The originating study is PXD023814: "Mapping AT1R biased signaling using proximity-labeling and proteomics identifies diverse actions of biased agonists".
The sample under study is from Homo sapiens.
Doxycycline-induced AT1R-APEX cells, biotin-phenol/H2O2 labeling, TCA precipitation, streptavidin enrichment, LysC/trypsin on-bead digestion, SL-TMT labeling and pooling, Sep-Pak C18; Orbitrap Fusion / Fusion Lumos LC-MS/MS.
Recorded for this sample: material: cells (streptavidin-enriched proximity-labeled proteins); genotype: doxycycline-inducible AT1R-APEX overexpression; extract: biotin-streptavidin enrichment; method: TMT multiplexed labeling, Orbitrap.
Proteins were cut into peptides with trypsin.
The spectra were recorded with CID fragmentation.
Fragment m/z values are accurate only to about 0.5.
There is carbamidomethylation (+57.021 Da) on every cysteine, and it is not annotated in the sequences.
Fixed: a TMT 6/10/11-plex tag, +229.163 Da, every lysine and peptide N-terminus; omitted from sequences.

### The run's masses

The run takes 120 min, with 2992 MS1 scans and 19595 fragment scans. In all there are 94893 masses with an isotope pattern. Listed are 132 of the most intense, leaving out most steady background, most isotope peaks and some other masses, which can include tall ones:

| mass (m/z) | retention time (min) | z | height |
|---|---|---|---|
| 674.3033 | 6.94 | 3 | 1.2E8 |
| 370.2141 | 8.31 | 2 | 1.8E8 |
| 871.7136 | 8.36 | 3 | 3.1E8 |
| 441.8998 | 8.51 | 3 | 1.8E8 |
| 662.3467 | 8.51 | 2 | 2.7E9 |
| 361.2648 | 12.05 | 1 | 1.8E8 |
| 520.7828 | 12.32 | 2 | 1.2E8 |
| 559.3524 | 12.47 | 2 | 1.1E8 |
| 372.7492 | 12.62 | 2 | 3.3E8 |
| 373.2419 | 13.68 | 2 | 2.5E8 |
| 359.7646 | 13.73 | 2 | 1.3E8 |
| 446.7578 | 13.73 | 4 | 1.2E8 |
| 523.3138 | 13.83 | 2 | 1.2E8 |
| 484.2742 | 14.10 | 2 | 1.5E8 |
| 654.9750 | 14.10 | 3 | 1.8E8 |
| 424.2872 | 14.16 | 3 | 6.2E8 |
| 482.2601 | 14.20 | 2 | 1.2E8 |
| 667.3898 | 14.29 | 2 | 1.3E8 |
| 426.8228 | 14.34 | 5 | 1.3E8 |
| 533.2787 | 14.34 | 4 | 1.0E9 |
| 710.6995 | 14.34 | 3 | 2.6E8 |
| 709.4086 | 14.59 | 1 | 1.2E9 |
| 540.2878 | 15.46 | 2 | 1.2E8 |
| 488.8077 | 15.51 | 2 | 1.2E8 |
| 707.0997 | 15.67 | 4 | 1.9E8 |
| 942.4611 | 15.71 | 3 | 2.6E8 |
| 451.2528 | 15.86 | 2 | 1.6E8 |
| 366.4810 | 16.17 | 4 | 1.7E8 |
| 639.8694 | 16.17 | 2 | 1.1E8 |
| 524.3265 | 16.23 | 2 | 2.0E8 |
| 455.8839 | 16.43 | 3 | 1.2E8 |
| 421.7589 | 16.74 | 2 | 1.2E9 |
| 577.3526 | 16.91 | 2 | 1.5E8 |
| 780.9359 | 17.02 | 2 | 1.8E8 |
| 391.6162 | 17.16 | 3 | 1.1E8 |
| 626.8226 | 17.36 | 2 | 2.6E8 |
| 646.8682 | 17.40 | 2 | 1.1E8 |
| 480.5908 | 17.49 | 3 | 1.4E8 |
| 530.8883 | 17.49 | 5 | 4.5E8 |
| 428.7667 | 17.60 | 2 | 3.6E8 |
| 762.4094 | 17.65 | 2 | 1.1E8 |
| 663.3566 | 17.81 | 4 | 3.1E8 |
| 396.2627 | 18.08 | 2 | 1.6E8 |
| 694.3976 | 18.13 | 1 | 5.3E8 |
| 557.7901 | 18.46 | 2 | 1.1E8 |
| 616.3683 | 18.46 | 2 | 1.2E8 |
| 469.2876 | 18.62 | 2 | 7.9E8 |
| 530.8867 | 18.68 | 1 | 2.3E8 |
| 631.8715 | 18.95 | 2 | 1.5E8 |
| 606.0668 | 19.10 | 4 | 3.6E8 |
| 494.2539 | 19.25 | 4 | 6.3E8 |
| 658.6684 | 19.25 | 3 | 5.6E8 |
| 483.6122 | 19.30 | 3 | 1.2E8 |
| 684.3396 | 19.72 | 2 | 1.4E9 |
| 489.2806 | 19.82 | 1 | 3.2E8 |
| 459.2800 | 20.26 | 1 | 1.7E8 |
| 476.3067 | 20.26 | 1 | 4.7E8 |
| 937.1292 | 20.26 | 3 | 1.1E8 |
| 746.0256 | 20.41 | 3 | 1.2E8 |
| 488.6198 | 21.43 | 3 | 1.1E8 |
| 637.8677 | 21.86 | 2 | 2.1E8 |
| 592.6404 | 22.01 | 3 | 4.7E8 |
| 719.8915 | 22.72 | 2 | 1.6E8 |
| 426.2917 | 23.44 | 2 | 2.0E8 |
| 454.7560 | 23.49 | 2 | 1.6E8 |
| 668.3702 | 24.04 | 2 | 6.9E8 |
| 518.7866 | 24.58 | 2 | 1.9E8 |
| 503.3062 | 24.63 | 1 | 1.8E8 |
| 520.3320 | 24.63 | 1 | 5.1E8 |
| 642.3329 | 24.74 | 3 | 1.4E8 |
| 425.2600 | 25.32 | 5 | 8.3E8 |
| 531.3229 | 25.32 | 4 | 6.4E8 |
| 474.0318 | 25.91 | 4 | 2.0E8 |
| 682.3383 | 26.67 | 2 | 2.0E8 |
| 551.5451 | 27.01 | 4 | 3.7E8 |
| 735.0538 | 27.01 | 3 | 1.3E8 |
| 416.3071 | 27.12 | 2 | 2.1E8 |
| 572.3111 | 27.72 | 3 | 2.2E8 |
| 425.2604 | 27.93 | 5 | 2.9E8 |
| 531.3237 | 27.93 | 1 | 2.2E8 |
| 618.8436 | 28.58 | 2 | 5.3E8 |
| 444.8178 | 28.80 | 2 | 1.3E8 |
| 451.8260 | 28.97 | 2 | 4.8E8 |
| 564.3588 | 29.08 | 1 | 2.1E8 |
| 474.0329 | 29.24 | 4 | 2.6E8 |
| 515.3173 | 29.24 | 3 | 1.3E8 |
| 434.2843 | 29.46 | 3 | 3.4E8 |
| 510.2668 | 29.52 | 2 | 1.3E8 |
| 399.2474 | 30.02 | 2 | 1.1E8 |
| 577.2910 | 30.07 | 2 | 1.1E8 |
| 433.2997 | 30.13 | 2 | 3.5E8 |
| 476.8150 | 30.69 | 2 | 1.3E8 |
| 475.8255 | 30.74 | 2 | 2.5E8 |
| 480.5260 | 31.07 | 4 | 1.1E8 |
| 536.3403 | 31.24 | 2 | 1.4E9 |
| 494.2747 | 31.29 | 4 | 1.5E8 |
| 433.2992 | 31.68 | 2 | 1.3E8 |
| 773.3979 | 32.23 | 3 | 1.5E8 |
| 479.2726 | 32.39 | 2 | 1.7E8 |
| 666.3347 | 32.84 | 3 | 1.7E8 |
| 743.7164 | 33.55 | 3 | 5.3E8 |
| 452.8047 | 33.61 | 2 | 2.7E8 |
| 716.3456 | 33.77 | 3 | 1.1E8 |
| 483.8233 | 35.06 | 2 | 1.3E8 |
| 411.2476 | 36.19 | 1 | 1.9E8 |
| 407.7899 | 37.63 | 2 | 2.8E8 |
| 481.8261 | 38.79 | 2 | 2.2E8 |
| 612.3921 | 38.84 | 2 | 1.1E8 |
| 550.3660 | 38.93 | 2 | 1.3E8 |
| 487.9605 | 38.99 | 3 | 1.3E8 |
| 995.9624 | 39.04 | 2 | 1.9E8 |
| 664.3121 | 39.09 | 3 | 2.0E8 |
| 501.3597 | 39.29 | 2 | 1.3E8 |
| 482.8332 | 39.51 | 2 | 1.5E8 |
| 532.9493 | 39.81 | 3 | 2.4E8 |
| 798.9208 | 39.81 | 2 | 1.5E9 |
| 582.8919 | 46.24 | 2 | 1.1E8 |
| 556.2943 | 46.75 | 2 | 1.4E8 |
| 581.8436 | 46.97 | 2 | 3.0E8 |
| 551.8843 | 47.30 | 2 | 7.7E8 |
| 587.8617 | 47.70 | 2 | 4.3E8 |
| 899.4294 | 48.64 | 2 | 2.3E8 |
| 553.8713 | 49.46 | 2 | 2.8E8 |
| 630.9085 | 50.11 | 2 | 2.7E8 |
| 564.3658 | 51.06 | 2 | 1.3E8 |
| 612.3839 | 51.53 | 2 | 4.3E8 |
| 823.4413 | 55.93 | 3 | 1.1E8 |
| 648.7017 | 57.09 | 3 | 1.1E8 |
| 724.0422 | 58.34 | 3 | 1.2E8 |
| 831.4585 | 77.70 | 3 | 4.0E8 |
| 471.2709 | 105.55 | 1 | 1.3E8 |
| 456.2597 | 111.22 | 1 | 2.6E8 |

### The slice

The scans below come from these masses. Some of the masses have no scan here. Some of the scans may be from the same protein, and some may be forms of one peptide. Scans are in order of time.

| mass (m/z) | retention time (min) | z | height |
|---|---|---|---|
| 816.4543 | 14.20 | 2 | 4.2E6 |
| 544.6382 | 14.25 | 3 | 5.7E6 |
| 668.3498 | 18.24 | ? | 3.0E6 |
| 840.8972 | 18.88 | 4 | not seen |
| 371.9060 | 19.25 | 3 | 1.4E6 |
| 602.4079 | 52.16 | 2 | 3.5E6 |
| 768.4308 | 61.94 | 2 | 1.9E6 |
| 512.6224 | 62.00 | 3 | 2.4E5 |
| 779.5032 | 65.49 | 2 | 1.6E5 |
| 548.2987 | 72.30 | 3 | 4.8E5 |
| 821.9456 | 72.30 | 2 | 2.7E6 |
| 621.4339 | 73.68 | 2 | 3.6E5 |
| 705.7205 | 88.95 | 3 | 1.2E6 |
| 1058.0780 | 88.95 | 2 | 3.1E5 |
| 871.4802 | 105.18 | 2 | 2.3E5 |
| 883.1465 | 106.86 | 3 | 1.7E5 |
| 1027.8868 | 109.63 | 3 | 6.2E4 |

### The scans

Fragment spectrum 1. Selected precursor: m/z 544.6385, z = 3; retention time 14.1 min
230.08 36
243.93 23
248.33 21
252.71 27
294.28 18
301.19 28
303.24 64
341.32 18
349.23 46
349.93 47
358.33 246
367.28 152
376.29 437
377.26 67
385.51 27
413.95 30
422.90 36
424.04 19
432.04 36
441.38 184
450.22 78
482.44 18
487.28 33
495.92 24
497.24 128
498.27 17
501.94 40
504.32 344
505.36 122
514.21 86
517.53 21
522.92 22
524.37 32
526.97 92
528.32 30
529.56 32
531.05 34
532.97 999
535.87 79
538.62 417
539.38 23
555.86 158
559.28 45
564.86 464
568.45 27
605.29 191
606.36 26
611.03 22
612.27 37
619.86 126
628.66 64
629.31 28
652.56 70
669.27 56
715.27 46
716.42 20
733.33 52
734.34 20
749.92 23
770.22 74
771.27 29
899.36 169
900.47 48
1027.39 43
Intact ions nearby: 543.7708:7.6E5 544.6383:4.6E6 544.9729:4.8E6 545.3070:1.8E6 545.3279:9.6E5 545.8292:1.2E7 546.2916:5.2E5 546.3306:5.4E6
Fragment assignments: b1 (301.19); y4²⁺ (367.28); y1 (376.29); y1 13C (377.26); b7-H2O²⁺ (441.38); b7²⁺ (450.22); b3 (497.24); b3 13C (498.27); y2 (504.32); y2 13C (505.36); b8²⁺ (514.21); prec-H2O³⁺ (538.62); b9-H2O²⁺ (555.86); b9²⁺ (564.86); y8²⁺ (568.45); y3 (605.29); y3 13C (606.36); b4 (612.27); b10-H2O²⁺ (619.86); b5 (669.27); y4 (733.33); y4 13C (734.34); b7 (899.36); b7 13C (900.47); b8 (1027.39)
Top hit: APVN(+0.98)GTEQTQK
Est. probability: 95%

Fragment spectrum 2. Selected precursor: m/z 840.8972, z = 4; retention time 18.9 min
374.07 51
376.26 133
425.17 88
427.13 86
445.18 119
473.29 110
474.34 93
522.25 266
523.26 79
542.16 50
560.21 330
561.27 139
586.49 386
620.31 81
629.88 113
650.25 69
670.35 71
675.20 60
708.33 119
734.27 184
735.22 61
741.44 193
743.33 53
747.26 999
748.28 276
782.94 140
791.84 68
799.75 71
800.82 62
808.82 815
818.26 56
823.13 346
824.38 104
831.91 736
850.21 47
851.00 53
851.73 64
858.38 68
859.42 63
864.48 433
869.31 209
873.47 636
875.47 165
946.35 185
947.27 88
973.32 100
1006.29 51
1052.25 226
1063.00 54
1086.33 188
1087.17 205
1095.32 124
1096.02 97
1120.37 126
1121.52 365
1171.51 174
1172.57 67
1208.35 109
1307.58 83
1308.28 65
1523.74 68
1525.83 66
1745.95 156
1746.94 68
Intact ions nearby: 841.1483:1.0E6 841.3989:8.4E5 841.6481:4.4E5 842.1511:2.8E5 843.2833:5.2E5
Fragment assignments: y6²⁺ (374.07); y3 (425.17); y4 (522.25); y4 13C (523.26); y10²⁺ (586.49); b9²⁺ or a4 (620.31); y11²⁺ (629.88); y5 (650.25); y18³⁺ (708.33); b11²⁺ (741.44); y6 (747.26); y6 13C (748.28); b12²⁺ (791.84); y14²⁺ (808.82); b6-H2O (818.26); y7-NH3 (858.38); b13-H2O²⁺ (864.48); b13²⁺ (873.47); y7 (875.47); y8 (946.35); y8 13C (947.27); b7 (973.32); b16²⁺ (1052.25); b26³⁺ (1063.00); b17-H2O²⁺ (1086.33); b17²⁺ (1095.32); y10 (1171.51); y10 13C (1172.57); b19²⁺ (1208.35); b21²⁺ (1307.58)
Top hit: EDSSGMHHENQTYPPYSPQAQPQPIHR
Est. probability: 99%

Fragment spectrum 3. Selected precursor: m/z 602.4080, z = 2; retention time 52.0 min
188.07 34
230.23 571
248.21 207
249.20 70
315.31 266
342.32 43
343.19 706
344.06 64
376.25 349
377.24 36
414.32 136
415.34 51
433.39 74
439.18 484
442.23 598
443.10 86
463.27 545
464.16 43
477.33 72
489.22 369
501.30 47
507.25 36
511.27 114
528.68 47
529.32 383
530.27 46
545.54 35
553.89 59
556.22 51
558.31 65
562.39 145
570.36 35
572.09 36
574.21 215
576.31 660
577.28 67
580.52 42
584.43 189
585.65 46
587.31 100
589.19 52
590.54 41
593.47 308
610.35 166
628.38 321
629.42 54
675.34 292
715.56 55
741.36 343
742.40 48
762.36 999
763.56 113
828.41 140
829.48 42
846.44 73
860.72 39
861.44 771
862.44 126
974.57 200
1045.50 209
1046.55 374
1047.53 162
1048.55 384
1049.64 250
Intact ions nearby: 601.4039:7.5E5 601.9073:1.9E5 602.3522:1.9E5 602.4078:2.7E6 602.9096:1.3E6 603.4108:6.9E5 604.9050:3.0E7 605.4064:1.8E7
Fragment assignments: a1 (315.31); b1 (343.19); y1 (376.25); y1 13C (377.24); a2 (414.32); b2 (442.23); b2 13C (443.10); y2 (463.27); y2 13C (464.16); a3 (501.30); b3-H2O (511.27); b3 (529.32); b3 13C (530.27); y3-H2O (558.31); y3 (576.31); y3 13C (577.28); prec-H2O²⁺ (593.47); b4-H2O (610.35); b4 (628.38); b4 13C (629.42); y4 (675.34); b5 (741.36); b5 13C (742.40); y5 (762.36); y5 13C (763.56); b6 (828.41); b6 13C (829.48); y6 (861.44); y6 13C (862.44)
Top hit: LVSVLSK
Est. probability: 99%

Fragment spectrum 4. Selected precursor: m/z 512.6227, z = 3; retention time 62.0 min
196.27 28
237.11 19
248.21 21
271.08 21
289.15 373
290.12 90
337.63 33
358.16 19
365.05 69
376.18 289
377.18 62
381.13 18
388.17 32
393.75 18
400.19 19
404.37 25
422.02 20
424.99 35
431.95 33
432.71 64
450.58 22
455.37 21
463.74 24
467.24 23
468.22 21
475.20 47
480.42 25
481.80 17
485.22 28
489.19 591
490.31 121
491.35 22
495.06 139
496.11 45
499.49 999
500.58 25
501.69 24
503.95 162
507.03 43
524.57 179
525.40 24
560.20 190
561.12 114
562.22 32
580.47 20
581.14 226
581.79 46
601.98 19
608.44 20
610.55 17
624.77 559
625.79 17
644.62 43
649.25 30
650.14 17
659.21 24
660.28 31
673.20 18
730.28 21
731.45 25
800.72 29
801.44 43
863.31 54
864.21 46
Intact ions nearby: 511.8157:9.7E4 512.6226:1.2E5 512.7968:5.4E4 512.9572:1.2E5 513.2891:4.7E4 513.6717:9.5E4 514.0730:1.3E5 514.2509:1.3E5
Fragment assignments: y3-H2O (271.08); y3 (289.15); y4 (376.18); y4 13C (377.18); y5 (489.19); y5 13C (490.31); b9²⁺ (524.57); y6 (560.20); b10²⁺ (581.14); b11²⁺ (624.77); b5 (659.21); y8 (730.28); b7 (863.31)
Top hit: APGFGFGIAISGGR
Est. probability: 99%

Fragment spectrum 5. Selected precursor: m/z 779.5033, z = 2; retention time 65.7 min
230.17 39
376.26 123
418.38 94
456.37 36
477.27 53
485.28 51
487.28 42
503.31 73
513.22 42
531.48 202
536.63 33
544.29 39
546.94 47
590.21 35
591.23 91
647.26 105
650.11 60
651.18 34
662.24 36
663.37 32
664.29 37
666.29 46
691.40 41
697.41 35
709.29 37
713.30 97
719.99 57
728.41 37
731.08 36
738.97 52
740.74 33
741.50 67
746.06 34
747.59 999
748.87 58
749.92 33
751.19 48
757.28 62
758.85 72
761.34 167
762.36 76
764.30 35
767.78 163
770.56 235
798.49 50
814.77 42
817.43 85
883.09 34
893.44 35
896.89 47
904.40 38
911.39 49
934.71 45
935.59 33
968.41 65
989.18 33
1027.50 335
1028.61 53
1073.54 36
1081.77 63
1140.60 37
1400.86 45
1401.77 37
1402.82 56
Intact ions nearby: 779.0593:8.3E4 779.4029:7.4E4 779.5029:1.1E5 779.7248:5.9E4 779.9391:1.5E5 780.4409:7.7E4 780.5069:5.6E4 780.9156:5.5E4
Fragment assignments: y1 (376.26); b2 (418.38); y2 (477.27); a3 (503.31); b3-H2O (513.22); b3 (531.48); y3 (590.21); y4 (647.26); a5 (713.30); b5 (741.50); prec-H2O²⁺ (770.56); b6 (798.49); y6 (817.43); b7-H2O (893.44); y8 (1027.50); y8 13C (1028.61); b9 (1081.77); y9 (1140.60)
Top hit: STLPIGLGLTK
Est. probability: 99%

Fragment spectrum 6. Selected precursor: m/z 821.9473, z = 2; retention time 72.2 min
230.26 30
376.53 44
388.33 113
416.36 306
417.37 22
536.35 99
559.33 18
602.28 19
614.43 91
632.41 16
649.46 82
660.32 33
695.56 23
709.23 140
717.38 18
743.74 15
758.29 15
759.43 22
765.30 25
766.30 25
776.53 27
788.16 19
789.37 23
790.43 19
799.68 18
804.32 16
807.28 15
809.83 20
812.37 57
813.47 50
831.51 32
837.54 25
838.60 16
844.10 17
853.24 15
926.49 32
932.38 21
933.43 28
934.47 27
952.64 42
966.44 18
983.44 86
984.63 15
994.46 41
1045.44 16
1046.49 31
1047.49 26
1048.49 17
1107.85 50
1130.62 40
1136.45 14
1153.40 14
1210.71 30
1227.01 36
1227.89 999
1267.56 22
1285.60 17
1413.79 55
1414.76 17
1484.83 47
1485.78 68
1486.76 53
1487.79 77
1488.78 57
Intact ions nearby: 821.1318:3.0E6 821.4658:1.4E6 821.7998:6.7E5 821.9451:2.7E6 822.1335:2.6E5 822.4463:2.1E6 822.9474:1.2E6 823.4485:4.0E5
Fragment assignments: y1 (376.53); a1 (388.33); b1 (416.36); b1 13C (417.37); y2 (536.35); y8²⁺ (614.43); y3 (649.46); b3 (660.32); y4 (812.37); b5 (831.51); y5 (926.49); y6 (983.44); y6 13C (984.63); b6 (994.46); b7 (1107.85); y7 (1130.62); y8-NH3 (1210.71); y8 (1227.89); b8 (1267.56)
Top hit: WPFGNYLCK
Est. probability: 99%

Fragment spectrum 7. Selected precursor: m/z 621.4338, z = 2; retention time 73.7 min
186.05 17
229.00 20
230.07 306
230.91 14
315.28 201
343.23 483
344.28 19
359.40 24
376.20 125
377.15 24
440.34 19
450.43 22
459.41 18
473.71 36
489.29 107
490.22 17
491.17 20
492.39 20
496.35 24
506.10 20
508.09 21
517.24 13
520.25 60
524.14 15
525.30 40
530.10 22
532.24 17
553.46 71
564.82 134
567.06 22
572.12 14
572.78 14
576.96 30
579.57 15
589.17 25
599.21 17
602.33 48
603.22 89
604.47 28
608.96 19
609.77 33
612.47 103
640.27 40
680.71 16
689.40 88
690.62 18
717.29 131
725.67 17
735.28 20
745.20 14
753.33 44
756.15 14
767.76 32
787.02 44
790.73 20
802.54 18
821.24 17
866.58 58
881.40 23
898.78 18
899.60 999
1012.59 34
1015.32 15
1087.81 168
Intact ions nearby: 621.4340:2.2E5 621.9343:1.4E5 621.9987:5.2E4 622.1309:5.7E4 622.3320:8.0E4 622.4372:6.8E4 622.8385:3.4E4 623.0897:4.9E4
Fragment assignments: a1 (315.28); b1 (343.23); y1 (376.20); y1 13C (377.15); y6²⁺ (450.43); y2 (489.29); y2 13C (490.22); a3 (525.30); b3 (553.46); y3 (602.33); prec-H2O²⁺ (612.47); b4 (640.27); y4 (689.40); b5 (753.33); b6 (866.58); y6 (899.60)
Top hit: LPLSLLK
Est. probability: 99%

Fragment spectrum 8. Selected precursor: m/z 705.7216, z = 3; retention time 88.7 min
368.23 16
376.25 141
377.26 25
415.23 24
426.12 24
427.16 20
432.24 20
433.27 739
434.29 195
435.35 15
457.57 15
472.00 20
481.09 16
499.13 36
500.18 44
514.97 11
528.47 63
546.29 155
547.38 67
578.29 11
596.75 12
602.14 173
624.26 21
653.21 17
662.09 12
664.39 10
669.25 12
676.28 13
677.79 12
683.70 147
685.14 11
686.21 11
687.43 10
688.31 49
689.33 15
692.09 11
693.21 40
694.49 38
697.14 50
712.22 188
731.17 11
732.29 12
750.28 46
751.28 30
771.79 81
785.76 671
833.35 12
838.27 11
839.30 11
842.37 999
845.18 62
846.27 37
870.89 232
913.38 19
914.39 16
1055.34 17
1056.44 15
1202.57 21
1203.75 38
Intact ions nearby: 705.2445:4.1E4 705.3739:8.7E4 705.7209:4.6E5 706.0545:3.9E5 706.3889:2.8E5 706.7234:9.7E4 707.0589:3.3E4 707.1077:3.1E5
Fragment assignments: y1 (376.25); y1 13C (377.26); y2-H2O (415.23); y2 (433.27); y2 13C (434.29); y3 (546.29); y3 13C (547.38); b8²⁺ (602.14); b9²⁺ (683.70); b10²⁺ (712.22); y5 (750.28); b11²⁺ (785.76); b12²⁺ (842.37); b5 (845.18); b5 13C (846.27); b13²⁺ (870.89); b8 (1202.57)
Top hit: NNCLNPLFYGFLGK
Est. probability: 99%

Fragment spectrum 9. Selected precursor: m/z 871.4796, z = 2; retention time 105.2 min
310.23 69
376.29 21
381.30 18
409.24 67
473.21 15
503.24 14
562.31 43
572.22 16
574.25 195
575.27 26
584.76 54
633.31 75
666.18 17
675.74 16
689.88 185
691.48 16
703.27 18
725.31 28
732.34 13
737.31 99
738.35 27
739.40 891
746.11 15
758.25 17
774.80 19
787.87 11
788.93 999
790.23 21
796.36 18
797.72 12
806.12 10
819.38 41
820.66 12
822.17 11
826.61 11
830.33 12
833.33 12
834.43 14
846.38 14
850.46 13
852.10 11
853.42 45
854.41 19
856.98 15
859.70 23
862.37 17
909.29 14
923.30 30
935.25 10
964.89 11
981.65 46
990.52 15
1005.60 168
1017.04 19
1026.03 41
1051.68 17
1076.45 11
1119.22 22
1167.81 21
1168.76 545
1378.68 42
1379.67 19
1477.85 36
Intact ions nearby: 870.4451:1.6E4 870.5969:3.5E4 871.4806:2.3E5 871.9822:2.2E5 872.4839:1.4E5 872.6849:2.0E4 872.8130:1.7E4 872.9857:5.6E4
Fragment assignments: y5 (574.25); y5 13C (575.27); y6 (737.31); y6 13C (738.35); b5 (819.38); y7 (923.30); b6 (1005.60); b7 (1168.76); b9 (1378.68); b9 13C (1379.67); b10 (1477.85)
Top hit: LNYAQWYPIVVF
Est. probability: 99%

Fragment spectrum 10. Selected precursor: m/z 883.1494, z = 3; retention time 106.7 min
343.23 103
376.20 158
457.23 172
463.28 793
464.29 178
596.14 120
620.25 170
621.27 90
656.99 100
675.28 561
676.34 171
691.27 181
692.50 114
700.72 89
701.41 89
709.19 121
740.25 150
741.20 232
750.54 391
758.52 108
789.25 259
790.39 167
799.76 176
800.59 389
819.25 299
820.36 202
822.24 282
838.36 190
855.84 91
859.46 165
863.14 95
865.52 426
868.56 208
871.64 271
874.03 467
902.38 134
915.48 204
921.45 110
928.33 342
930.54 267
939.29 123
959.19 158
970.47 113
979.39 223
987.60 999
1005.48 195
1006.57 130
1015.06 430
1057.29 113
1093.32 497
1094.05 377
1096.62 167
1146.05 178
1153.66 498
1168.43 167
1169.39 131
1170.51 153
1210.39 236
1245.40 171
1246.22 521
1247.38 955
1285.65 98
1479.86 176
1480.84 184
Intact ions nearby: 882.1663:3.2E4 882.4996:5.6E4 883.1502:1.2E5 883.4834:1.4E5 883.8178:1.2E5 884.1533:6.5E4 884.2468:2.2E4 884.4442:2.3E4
Fragment assignments: none
Top hit: no confident match

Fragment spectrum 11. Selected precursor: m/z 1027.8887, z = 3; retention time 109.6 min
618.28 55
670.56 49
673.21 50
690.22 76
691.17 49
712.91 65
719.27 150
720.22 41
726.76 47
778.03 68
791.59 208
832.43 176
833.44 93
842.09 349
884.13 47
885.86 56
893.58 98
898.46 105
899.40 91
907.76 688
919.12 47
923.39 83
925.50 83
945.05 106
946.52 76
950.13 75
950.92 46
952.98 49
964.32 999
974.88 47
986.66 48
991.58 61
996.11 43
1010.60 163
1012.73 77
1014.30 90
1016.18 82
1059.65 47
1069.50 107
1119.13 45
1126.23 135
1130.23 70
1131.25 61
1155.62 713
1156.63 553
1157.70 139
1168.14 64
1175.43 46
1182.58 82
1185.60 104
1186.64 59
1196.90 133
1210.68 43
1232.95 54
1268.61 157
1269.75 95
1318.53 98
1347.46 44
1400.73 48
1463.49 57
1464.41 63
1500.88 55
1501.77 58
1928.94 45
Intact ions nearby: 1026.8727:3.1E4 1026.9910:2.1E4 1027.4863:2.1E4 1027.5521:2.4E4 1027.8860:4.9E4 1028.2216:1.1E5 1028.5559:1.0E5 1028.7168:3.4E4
Fragment assignments: y6 (618.28); b4-NH3 (673.21); b4 (690.22); y7 (719.27); y7 13C (720.22); b12²⁺ (726.76); b13²⁺ (791.59); y8 (832.43); y8 13C (833.44); b14²⁺ (842.09); b15-H2O²⁺ or y26³⁺ (898.46); b15²⁺ (907.76); b16²⁺ (964.32); b17²⁺ (1012.73); b18²⁺ (1069.50); y11 (1155.62); y11 13C (1156.63); b20²⁺ (1182.58); b9 (1185.60); b9 13C (1186.64); y23²⁺ (1196.90); y12 or b22²⁺ (1268.61); y25²⁺ (1318.53); y14 (1500.88); y14 13C (1501.77)
Top hit: CGSRPPPGFPGLETMLPLLLTAVSEGR
Est. probability: 99%

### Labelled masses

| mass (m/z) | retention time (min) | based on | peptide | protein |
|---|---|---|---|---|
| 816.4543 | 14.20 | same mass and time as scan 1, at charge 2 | APVN(+0.98)GTEQTQK | TJP1 |
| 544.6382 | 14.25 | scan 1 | APVN(+0.98)GTEQTQK | TJP1 |
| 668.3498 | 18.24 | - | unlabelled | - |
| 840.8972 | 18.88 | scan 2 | EDSSGMHHENQTYPPYSPQAQPQPIHR | TJP1 |
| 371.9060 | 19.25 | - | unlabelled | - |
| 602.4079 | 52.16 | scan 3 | LVSVLSK | KPNA2 |
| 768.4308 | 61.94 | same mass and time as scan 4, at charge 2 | APGFGFGIAISGGR | TJP1 |
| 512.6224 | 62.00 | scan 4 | APGFGFGIAISGGR | TJP1 |
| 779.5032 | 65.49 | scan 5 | STLPIGLGLTK | AGTR1 |
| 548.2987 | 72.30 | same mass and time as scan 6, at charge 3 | WPFGNYLCK | AGTR1 |
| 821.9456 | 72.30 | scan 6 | WPFGNYLCK | AGTR1 |
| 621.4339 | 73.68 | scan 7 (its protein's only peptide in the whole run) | LPLSLLK | LSM4 (or a close relative) (rests on one peptide) |
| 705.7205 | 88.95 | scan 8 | NNCLNPLFYGFLGK | AGTR1 |
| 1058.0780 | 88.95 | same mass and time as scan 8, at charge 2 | NNCLNPLFYGFLGK | AGTR1 |
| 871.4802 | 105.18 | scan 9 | LNYAQWYPIVVF | TJP1 |
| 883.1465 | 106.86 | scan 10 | unlabelled | - |
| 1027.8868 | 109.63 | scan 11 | CGSRPPPGFPGLETMLPLLLTAVSEGR | CAD |

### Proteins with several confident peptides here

- Scans 1, 2, 4 and 9: 4 peptides of Tight junction protein 1 (TJP1, Q07157). These scans cover residues 29-42, 716-727, 883-909 and 1508-1518 of its 1748 residues.
- Scans 5, 6 and 8: 3 peptides of Type-1 angiotensin II receptor (AGTR1, P30556). These scans cover residues 94-102, 189-199 and 294-307 of its 359 residues.